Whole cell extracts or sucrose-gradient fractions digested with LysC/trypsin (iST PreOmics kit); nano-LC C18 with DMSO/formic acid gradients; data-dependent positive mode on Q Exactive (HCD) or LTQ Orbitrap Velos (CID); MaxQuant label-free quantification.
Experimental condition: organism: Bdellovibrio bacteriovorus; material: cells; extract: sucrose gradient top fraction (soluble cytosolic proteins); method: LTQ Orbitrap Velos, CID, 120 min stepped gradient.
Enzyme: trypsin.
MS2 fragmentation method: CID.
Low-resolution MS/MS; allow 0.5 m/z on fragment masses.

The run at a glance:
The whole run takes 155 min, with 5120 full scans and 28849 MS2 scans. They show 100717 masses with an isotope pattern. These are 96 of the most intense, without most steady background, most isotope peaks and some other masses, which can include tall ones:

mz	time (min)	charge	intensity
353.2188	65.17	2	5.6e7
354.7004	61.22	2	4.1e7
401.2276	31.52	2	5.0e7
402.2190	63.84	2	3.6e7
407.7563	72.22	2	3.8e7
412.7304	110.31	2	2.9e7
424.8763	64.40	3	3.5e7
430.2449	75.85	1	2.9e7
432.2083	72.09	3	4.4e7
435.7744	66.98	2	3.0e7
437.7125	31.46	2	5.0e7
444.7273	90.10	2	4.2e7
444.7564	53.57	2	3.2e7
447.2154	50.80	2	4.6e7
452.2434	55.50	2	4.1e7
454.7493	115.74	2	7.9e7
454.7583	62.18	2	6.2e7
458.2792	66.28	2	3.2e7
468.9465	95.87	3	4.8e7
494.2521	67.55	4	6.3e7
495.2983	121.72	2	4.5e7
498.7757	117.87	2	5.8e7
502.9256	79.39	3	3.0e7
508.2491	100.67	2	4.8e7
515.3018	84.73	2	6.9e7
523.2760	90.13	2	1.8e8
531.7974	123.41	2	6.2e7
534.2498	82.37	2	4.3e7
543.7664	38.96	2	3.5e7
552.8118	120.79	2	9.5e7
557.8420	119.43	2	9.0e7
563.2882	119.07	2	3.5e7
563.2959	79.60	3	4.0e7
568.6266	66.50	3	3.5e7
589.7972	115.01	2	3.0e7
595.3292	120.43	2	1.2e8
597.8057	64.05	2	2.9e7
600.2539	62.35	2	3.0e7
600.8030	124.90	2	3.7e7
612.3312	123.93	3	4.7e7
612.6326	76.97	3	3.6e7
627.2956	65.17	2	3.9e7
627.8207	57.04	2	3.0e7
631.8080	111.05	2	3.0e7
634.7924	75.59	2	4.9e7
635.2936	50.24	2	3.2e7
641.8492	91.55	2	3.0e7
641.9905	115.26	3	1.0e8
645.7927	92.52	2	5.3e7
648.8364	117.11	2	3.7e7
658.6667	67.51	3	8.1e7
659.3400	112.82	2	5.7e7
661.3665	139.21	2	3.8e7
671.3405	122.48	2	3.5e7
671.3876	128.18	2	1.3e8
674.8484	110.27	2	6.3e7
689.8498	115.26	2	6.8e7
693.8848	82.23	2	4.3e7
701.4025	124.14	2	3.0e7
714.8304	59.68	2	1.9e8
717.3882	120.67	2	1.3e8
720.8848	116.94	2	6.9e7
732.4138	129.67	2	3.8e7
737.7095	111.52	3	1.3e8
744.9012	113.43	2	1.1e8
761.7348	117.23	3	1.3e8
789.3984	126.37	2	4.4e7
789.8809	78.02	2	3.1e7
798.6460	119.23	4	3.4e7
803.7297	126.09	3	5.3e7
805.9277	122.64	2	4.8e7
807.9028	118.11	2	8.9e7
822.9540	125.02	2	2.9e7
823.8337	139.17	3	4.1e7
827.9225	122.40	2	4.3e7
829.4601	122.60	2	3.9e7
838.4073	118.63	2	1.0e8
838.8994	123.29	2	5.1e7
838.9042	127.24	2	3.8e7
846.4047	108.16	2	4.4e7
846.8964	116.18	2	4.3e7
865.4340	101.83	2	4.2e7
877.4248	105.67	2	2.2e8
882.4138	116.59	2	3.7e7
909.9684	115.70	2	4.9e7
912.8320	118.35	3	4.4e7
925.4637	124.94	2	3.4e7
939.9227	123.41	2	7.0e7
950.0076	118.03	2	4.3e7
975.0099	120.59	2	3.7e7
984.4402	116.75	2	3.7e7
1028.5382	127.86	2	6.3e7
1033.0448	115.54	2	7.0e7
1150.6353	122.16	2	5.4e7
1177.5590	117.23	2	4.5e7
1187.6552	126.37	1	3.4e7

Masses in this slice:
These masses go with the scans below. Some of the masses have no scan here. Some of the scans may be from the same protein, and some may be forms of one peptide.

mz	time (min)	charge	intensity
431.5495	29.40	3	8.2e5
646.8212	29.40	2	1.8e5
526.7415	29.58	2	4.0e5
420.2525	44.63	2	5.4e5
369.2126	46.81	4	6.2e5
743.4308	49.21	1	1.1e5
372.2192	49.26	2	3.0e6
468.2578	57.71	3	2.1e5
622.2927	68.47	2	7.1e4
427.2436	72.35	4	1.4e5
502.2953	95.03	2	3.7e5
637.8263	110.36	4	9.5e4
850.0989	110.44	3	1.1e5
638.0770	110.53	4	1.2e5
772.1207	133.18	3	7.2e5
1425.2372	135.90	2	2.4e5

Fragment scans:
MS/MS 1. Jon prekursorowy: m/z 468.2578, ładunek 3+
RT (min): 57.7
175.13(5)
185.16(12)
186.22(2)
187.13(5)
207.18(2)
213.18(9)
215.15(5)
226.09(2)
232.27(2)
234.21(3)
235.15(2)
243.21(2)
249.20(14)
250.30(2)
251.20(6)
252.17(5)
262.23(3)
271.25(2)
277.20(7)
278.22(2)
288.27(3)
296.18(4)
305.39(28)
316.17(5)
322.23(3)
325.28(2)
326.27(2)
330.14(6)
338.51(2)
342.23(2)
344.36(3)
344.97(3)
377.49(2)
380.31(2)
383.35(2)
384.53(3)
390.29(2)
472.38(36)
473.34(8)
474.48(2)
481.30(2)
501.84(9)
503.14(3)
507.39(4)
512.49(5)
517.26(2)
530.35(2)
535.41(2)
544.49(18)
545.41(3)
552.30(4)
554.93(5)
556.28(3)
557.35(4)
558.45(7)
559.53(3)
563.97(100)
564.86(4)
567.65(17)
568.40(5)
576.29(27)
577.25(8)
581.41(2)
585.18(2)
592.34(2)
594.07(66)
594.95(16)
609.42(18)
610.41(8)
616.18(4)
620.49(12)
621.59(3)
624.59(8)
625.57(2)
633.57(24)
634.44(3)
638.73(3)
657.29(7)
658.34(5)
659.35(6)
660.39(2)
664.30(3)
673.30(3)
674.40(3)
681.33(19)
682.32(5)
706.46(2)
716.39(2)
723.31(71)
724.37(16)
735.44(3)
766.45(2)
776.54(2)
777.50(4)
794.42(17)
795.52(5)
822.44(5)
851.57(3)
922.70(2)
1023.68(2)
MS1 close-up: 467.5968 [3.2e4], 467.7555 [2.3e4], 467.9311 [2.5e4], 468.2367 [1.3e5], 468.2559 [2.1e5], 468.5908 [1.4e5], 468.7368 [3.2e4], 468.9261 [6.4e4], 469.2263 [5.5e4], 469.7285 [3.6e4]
Ranked matches: {"HNQTAELHALLR": "99%"}
From: Phosphoenolpyruvate carboxylase (ppc, Q6MQ73)
Peak labels:
175.13: y1
288.27: y2
305.39: y5++ or b8-H2O+++
380.31: b3
472.38: y4
473.34: y4 iso1
481.30: b4
501.84: b9++
552.30: b5
567.65: y10-H2O++
576.29: y10++
609.42: y5
610.41: y5 iso1
633.57: y11++
681.33: b6
682.32: b6 iso1
794.42: b7
795.52: b7 iso1
851.57: y7
922.70: y8
1023.68: y9

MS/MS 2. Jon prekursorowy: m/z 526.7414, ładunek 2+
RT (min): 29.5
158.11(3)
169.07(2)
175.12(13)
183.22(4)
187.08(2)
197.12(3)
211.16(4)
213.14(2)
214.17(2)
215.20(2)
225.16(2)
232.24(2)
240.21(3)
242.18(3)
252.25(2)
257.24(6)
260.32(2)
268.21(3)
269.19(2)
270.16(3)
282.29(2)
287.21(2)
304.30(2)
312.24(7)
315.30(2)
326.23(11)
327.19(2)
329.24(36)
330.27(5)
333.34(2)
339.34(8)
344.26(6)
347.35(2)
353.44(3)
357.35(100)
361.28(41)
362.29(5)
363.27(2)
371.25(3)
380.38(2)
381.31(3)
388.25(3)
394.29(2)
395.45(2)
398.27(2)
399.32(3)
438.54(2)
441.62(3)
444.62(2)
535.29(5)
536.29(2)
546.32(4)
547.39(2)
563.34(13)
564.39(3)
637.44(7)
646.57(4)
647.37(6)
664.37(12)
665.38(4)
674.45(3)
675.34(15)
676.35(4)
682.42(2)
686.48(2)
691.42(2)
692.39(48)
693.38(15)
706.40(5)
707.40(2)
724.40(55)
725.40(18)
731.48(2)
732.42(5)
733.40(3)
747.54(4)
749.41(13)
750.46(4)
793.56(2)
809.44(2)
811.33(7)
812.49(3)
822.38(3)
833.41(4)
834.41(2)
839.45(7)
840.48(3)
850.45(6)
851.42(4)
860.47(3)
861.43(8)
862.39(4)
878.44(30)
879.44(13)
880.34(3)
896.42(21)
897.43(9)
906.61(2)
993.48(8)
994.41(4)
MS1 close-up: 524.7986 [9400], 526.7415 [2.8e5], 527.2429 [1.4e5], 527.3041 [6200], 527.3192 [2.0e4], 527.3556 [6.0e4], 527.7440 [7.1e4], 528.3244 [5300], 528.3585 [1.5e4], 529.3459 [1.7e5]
Ranked matches: {"RGDSFEGER": "99%"}
From: HD-GYP domain-containing protein (Bd1817, Q6MM30)
Peak labels:
175.12: y1
197.12: b2-NH3
214.17: b2
312.24: b3-NH3
329.24: b3
344.26: y3-NH3
361.28: y3
362.29: y3 iso1
398.27: b4-H2O
399.32: b4-NH3
546.32: b5-NH3
547.39: b5-NH3 iso1
563.34: b5
564.39: b5 iso1
637.44: y5
664.37: a6
674.45: b6-H2O
675.34: b6-NH3
676.35: b6-NH3 iso1
692.39: b6
693.38: b6 iso1
706.40: y6-H2O
724.40: y6
725.40: y6 iso1
732.42: b7-NH3
733.40: b7-NH3 iso1
749.41: b7
750.46: b7 iso1
822.38: y7-NH3
839.45: y7
840.48: y7 iso1
850.45: a8
860.47: b8-H2O
861.43: b8-NH3
862.39: b8-NH3 iso1
878.44: b8
896.42: y8
897.43: y8 iso1

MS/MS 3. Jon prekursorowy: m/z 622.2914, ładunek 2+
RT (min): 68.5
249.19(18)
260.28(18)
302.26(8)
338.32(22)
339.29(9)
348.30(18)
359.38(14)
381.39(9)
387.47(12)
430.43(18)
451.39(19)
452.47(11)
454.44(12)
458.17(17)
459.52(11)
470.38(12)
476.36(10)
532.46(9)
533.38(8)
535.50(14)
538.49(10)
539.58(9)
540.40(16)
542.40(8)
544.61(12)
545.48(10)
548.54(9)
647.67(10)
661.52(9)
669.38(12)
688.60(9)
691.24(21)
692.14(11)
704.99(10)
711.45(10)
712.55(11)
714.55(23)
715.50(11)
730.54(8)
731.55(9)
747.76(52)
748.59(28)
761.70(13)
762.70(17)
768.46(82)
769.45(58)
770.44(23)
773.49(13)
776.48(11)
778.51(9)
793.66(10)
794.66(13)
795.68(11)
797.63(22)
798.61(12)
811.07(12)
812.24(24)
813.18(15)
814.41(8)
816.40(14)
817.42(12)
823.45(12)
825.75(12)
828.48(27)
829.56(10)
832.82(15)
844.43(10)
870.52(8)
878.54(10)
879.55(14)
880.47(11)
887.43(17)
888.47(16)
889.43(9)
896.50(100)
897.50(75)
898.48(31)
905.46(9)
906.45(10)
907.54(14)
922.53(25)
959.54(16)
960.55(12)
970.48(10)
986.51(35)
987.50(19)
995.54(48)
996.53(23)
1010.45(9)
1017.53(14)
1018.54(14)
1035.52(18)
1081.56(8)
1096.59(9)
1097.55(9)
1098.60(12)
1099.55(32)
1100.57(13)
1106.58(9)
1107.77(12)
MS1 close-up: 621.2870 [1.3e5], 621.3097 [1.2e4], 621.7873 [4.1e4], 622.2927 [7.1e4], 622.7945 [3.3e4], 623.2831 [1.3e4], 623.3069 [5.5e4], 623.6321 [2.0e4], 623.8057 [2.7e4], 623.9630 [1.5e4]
Ranked matches: {"M(ox)TVQGEMIYR": "99%"}
From: Phosphoenolpyruvate carboxylase (ppc, Q6MQ73)
Peak labels:
249.19: b2
338.32: y2
348.30: b3
451.39: y3
476.36: b4
711.45: y5
768.46: y6
878.54: y7-H2O or a8
896.50: y7
906.45: b8
995.54: y8
996.53: y8 iso1
1096.59: y9

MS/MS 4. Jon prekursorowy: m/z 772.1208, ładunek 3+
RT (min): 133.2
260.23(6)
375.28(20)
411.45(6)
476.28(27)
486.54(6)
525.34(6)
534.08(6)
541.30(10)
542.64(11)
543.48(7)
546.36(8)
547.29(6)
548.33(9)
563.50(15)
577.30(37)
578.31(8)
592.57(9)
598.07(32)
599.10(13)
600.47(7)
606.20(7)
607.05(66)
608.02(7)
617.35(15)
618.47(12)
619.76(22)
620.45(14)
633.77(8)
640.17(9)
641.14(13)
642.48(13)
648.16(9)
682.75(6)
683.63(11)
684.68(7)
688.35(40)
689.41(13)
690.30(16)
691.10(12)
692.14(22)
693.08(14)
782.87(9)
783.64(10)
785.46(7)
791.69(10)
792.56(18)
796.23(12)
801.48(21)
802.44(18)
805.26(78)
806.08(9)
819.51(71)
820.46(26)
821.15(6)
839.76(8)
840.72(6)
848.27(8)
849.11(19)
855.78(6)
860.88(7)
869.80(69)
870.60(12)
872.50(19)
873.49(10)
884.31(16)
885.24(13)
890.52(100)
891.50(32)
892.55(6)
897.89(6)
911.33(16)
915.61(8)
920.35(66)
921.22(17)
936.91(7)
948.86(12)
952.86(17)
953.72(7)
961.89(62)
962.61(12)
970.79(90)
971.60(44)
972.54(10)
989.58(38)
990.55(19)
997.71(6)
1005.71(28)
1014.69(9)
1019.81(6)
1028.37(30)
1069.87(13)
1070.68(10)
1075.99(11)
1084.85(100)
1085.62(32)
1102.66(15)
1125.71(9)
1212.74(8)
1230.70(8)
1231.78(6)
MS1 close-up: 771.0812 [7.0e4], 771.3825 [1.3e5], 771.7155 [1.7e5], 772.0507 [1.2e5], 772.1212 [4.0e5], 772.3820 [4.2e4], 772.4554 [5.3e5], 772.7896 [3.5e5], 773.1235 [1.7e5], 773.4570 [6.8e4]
Ranked matches: {"SPLIHPLNVLQLVALETTDIK": "99%"}
From: Phosphoenolpyruvate carboxylase (ppc, Q6MQ73)
Peak labels:
260.23: y2
375.28: y3
476.28: y4
548.33: b5
577.30: y5
578.31: y5 iso1
598.07: b11-H2O++
607.05: b11++
688.35: y6-H2O
801.48: y7-H2O
805.26: b15++
819.51: y7
820.46: y7 iso1
869.80: b16++
872.50: b8
884.31: y16++
890.52: y8
891.50: y8 iso1
920.35: b17++
952.86: y17++
970.79: b18++
989.58: y9
990.55: y9 iso1
1028.37: b19++
1084.85: b20++
1102.66: y10
1212.74: b11
1230.70: y11
1231.78: y11 iso1

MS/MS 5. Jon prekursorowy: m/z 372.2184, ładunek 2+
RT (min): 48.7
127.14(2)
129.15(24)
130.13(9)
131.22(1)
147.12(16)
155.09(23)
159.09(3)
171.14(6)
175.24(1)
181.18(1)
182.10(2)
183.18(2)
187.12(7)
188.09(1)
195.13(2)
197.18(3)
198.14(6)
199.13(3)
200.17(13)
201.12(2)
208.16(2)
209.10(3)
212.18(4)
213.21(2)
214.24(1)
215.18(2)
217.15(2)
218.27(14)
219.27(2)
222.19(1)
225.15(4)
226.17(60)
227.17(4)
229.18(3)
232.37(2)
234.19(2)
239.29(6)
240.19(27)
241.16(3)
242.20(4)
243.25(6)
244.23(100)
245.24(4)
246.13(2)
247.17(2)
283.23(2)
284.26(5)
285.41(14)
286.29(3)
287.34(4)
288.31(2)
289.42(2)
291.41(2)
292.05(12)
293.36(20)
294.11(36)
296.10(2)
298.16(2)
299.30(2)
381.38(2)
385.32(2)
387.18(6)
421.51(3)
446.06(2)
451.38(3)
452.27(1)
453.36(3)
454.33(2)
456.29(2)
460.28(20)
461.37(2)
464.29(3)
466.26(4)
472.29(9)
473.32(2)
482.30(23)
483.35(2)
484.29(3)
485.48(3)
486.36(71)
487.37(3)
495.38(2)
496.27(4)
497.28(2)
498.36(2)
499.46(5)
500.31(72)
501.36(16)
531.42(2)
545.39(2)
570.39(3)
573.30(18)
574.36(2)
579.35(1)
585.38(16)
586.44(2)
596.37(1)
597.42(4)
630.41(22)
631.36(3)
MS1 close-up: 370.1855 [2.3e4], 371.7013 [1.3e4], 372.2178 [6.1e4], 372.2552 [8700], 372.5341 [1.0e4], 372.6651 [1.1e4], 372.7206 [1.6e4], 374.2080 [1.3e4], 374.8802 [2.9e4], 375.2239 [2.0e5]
Ranked matches: {"LGITDPK": "85%"}
From: HD-GYP domain-containing protein (Bd1817, Q6MM30)
Peak labels:
129.15: y1-H2O
147.12: y1
171.14: b2
226.17: y2-H2O
244.23: y2
284.26: b3
460.28: y4
461.37: y4 iso1
472.29: a5
482.30: b5-H2O
483.35: b5-H2O iso1
500.31: b5
501.36: b5 iso1
573.30: y5
574.36: y5 iso1
597.42: b6
630.41: y6
631.36: y6 iso1

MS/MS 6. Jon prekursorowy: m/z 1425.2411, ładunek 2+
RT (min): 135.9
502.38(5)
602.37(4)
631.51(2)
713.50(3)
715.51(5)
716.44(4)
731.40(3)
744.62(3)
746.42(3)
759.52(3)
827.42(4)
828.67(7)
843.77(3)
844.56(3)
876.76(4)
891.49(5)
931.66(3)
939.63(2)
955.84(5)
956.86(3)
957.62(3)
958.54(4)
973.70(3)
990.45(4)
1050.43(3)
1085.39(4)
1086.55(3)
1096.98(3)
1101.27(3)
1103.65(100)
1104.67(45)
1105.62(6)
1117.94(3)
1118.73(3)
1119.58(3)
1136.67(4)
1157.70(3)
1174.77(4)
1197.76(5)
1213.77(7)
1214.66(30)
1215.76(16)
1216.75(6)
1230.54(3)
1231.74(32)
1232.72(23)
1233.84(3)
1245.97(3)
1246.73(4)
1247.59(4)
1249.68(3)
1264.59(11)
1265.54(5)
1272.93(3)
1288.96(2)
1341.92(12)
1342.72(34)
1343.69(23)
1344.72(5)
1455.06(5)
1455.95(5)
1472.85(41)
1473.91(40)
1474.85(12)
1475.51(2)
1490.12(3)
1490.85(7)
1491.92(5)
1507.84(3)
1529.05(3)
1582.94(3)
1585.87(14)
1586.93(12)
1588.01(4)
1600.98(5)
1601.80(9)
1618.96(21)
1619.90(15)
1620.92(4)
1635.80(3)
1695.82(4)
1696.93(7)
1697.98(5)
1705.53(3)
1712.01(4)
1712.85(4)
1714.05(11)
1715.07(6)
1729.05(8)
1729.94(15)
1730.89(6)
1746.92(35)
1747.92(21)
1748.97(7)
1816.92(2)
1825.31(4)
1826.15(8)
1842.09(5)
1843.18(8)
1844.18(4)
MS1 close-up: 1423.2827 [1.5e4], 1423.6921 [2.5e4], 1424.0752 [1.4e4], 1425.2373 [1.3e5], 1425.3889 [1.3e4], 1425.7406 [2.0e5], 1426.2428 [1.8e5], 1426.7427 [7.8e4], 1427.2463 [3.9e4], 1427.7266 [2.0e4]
Ranked matches: {"LSDSVQQSYQQILQQPDFLELIEK": "99%"}
From: Phosphoenolpyruvate carboxylase (ppc, Q6MQ73)
Peak labels:
602.37: a6
631.51: y5
744.62: y6
827.42: b8-H2O
891.49: y7
990.45: b9-H2O
1103.65: y9
1104.67: y9 iso1
1119.58: b10-NH3
1136.67: b10
1213.77: y10-H2O
1214.66: y10-NH3
1215.76: y10-NH3 iso1
1231.74: y10
1232.72: y10 iso1
1247.59: b11-NH3
1264.59: b11
1265.54: b11 iso1
1342.72: y11-NH3
1343.69: y11-NH3 iso1
1472.85: y12
1473.91: y12 iso1
1490.85: b13
1491.92: b13 iso1
1585.87: y13
1586.93: y13 iso1
1601.80: b14-NH3
1618.96: b14
1619.90: b14 iso1
1696.93: y14-NH3
1697.98: y14-NH3 iso1
1714.05: y14
1715.07: y14 iso1
1729.94: b15-NH3
1730.89: b15-NH3 iso1
1746.92: b15
1747.92: b15 iso1
1842.09: y15

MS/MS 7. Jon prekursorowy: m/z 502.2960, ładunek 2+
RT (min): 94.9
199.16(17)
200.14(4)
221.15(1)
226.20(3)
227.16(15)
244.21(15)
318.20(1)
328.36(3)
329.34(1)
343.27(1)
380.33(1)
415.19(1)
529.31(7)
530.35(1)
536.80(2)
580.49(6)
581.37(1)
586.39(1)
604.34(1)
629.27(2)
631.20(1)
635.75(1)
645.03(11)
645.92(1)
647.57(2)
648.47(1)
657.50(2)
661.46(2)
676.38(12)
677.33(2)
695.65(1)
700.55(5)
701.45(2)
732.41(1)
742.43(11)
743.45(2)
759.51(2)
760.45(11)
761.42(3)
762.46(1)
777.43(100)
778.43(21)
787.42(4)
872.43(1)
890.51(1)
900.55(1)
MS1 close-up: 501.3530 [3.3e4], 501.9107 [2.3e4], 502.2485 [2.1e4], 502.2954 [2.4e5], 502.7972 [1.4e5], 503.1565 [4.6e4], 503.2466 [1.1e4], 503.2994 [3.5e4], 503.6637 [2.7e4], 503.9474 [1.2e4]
Ranked matches: {"LITFEGVPK": "99%"}
From: HD-GYP domain-containing protein (Bd1817, Q6MM30)
Peak labels:
199.16: a2
226.20: y2-H2O
227.16: b2
244.21: y2
328.36: b3
529.31: y5
530.35: y5 iso1
676.38: y6
677.33: y6 iso1
742.43: b7-H2O
760.45: b7
761.42: b7 iso1
777.43: y7
778.43: y7 iso1

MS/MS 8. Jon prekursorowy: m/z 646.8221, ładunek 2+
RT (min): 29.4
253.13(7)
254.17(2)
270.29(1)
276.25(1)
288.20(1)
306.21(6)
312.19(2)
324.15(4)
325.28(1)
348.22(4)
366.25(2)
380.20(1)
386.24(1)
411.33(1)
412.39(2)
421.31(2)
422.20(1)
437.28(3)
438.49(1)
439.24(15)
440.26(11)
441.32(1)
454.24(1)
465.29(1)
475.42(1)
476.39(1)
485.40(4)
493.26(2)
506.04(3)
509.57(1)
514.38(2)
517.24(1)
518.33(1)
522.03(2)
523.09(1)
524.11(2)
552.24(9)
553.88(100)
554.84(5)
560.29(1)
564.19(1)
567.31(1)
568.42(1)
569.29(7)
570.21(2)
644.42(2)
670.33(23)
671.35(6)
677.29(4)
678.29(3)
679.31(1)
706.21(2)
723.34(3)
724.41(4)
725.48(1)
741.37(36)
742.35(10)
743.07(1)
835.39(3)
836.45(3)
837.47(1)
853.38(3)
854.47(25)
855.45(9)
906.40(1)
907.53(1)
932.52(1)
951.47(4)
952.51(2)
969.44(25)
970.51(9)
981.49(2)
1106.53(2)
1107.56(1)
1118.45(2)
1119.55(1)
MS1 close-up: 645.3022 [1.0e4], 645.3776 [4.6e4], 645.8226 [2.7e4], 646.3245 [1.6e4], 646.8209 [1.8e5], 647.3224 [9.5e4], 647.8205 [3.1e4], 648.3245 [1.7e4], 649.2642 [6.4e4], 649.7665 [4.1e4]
Ranked matches: {"SVHDLATEQHR": "99%"}
From: Phosphoenolpyruvate carboxylase (ppc, Q6MQ73)
Peak labels:
306.21: b3-H2O
312.19: y2
324.15: b3
421.31: b4-H2O
439.24: b4
440.26: y3
441.32: y3 iso1
485.40: y8++
552.24: b5
553.88: y9++
569.29: y4
570.21: y4 iso1
670.33: y5
671.35: y5 iso1
723.34: y6-H2O
724.41: b7
725.48: b7 iso1
741.37: y6
742.35: y6 iso1
835.39: b8-H2O
853.38: b8
854.47: y7
855.45: y7 iso1
951.47: y8-H2O
969.44: y8
970.51: y8 iso1
1106.53: y9
1107.56: y9 iso1
1118.45: b10
1119.55: b10 iso1

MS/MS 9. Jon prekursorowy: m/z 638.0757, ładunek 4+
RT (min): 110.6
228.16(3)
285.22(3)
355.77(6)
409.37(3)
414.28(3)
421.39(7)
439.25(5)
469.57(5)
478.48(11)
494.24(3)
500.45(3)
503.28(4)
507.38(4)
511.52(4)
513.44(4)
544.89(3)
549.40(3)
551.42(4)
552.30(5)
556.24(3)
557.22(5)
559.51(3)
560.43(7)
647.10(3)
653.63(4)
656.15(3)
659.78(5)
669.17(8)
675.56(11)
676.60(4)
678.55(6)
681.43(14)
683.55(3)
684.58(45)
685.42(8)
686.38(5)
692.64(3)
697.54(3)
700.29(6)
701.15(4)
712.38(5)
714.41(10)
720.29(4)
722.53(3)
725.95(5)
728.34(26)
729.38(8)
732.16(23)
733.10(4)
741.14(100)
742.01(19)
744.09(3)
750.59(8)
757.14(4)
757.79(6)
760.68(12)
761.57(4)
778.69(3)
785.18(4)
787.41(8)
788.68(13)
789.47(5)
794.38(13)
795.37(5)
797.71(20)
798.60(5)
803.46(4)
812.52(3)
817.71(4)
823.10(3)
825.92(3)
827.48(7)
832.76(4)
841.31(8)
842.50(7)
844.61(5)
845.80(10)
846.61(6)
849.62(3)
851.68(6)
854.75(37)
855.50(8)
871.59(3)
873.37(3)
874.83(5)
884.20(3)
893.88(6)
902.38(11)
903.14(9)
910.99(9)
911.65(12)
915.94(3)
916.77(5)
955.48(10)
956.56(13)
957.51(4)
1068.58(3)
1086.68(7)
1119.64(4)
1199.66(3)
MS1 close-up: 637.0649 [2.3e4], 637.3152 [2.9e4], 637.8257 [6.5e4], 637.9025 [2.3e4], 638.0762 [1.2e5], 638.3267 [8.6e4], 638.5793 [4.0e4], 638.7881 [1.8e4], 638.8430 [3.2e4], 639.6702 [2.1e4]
Ranked matches: {"HFDQTVINIIGQHEETINGTGPK as its M+1 isotope": "85%", "HFDQTVINIIGQHEETIN(deam)GTGPK": "10%"}
From: HD-GYP domain-containing protein (Bd1817, Q6MM30)
Peak labels, taking the likeliest candidate:
285.22: b2
478.48: b8++
684.58: y13++
728.34: b6
729.38: b6 iso1
741.14: y14++
787.41: y8
788.68: y15-H2O++
797.71: y15++
841.31: b7
854.75: y16++
910.99: y17++
955.48: b8
1068.58: b9

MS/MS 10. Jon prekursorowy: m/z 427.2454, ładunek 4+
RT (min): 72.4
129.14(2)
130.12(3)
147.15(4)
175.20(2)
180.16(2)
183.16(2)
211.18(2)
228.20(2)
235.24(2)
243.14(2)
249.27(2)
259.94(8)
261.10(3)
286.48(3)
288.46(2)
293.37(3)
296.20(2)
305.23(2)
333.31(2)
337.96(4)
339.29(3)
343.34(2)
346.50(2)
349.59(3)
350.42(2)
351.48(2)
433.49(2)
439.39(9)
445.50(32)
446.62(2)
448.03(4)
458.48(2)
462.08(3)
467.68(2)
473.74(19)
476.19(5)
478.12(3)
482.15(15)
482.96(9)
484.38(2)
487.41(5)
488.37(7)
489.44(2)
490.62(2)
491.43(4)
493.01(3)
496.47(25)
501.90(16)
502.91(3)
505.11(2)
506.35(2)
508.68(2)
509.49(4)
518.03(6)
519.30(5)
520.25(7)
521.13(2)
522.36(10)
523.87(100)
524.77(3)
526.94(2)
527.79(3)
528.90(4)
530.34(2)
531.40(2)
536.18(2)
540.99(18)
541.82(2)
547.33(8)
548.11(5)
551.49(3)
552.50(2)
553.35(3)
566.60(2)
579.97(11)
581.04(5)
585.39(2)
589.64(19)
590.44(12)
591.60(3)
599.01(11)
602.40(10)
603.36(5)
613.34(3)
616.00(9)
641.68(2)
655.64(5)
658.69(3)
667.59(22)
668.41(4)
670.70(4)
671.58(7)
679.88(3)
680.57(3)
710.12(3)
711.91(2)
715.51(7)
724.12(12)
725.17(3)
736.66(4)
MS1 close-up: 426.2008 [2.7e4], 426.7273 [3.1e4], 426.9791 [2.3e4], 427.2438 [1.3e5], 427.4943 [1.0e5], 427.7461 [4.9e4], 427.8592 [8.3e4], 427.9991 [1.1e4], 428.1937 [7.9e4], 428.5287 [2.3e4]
Ranked matches: {"HPLQHIQHLNDILK": "99%"}
From: HD-GYP domain-containing protein (Bd1817, Q6MM30)
Peak labels:
147.15: y1
235.24: b2
445.50: b11+++
488.37: y4
489.44: y4 iso1
496.47: b8++
523.87: y13+++
547.33: y9++
602.40: y5
603.36: y5 iso1
613.34: b5
616.00: y10++
667.59: b11++
715.51: y6
724.12: b12++

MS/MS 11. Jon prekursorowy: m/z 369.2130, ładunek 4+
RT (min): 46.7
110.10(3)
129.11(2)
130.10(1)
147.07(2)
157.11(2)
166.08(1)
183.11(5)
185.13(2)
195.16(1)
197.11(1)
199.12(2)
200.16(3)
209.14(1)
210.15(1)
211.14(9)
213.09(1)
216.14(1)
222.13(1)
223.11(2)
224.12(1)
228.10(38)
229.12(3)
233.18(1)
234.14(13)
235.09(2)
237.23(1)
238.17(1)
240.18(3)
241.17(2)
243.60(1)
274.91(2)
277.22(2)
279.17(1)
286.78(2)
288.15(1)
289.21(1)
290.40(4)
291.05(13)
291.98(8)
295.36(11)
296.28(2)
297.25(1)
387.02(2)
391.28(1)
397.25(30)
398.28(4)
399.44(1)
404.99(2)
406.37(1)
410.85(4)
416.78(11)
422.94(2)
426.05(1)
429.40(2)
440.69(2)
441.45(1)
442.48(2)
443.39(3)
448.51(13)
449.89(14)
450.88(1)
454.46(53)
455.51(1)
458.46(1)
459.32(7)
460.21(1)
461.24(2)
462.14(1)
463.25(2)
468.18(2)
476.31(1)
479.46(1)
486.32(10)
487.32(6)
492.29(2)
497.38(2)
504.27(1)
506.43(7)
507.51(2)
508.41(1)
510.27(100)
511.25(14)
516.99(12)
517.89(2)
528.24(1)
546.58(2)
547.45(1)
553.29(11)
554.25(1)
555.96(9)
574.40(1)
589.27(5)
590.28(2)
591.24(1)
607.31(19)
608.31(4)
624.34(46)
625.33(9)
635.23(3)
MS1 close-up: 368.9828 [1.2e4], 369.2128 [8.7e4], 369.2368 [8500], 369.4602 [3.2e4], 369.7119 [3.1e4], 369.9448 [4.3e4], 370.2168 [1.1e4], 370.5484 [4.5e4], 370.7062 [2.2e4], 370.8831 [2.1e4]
Ranked matches: {"IIHVLTAHPTESR": "90%"}
From: Phosphoenolpyruvate carboxylase (ppc, Q6MQ73)
Peak labels:
110.10: imm. H
157.11: y1-H2O
295.36: y5++
416.78: y11+++
443.39: b8++
449.89: y8++
454.46: y12+++
492.29: y4
506.43: y9++
555.96: y10++
589.27: y5
590.28: y5 iso1
607.31: b11++
624.34: y11++

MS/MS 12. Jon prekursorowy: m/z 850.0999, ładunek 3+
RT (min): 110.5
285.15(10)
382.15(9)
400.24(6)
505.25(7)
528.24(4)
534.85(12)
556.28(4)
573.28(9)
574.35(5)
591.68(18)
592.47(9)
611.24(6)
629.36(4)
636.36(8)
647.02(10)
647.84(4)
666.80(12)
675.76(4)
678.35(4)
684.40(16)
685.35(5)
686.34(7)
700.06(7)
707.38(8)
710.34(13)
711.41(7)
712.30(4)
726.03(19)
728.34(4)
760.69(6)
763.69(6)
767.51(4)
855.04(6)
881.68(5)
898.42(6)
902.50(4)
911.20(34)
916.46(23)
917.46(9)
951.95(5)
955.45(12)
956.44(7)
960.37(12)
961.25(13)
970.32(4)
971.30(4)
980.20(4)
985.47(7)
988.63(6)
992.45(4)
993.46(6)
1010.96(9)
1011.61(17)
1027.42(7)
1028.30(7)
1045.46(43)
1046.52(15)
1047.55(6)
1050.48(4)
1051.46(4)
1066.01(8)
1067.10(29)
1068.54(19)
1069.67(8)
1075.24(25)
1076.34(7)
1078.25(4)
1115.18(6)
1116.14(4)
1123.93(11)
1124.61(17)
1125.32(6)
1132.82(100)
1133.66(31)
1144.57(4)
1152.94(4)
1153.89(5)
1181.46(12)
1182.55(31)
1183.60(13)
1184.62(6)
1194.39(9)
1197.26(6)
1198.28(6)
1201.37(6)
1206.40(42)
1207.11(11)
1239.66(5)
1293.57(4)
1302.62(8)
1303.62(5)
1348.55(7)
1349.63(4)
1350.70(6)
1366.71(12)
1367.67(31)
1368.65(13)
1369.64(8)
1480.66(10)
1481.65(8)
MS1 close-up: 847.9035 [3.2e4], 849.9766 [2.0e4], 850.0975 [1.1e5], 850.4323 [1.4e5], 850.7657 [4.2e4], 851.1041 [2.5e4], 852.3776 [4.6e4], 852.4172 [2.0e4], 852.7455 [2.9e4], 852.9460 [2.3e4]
Ranked matches: {"HFDQTVINIIGQHEETINGTGPK": "99%"}
From: HD-GYP domain-containing protein (Bd1817, Q6MM30)
Peak labels:
285.15: b2
382.15: b3-H2O
400.24: b3
528.24: b4
534.85: b9++
556.28: y6-NH3
573.28: y6
591.68: y11++ or b10++
629.36: b5
647.02: y12-H2O++
686.34: y7
710.34: b6-H2O
711.41: b6-H2O iso1
728.34: b6
898.42: y9-H2O
911.20: y17++
916.46: y9
917.46: y9 iso1
955.45: b8
956.44: b8 iso1
960.37: y18++
988.63: b17++
1010.96: y19++
1045.46: y10
1046.52: y10 iso1
1050.48: b9-H2O
1068.54: b9
1069.67: b9 iso1
1075.24: y20++
1124.61: b20++
1132.82: y21++
1182.55: y11
1183.60: y11 iso1
1206.40: y22++
1293.57: y12-NH3
1366.71: b12
1367.67: y13
1368.65: y13 iso1
1480.66: y14
1481.65: y14 iso1

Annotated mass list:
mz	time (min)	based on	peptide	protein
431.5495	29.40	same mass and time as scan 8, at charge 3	SVHDLATEQHR	ppc
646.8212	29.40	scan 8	SVHDLATEQHR	ppc
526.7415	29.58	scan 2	RGDSFEGER	HD-GYP domain-containing protein (Q6MM30)
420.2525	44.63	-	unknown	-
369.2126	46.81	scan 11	IIHVLTAHPTESR	ppc
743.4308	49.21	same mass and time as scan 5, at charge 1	LGITDPK	HD-GYP domain-containing protein (Q6MM30)
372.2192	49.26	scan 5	LGITDPK	HD-GYP domain-containing protein (Q6MM30)
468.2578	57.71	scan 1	HNQTAELHALLR	ppc
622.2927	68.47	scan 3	M(ox)TVQGEMIYR	ppc
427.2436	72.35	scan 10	HPLQHIQHLNDILK	HD-GYP domain-containing protein (Q6MM30)
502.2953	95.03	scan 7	LITFEGVPK	HD-GYP domain-containing protein (Q6MM30)
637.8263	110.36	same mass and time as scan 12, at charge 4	HFDQTVINIIGQHEETINGTGPK	HD-GYP domain-containing protein (Q6MM30)
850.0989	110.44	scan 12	HFDQTVINIIGQHEETINGTGPK	HD-GYP domain-containing protein (Q6MM30)
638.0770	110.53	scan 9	HFDQTVINIIGQHEETINGTGPK as its M+1 isotope	HD-GYP domain-containing protein (Q6MM30)
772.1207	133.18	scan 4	SPLIHPLNVLQLVALETTDIK	ppc
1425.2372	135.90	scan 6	LSDSVQQSYQQILQQPDFLELIEK	ppc

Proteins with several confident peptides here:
- Scans 1, 3, 4, 6, 8 and 11: 6 peptides of Phosphoenolpyruvate carboxylase (ppc, Q6MQ73). These scans cover residues 152-164, 188-199, 339-349, 561-570, 611-634 and 784-804 of its 821 residues.
- Scans 2, 5, 7, 9, 10 and 12: 5 peptides of HD-GYP domain-containing protein (Bd1817, Q6MM30). These scans cover residues 35-43, 165-171, 225-247, 270-278 and 293-306 of its 308 residues.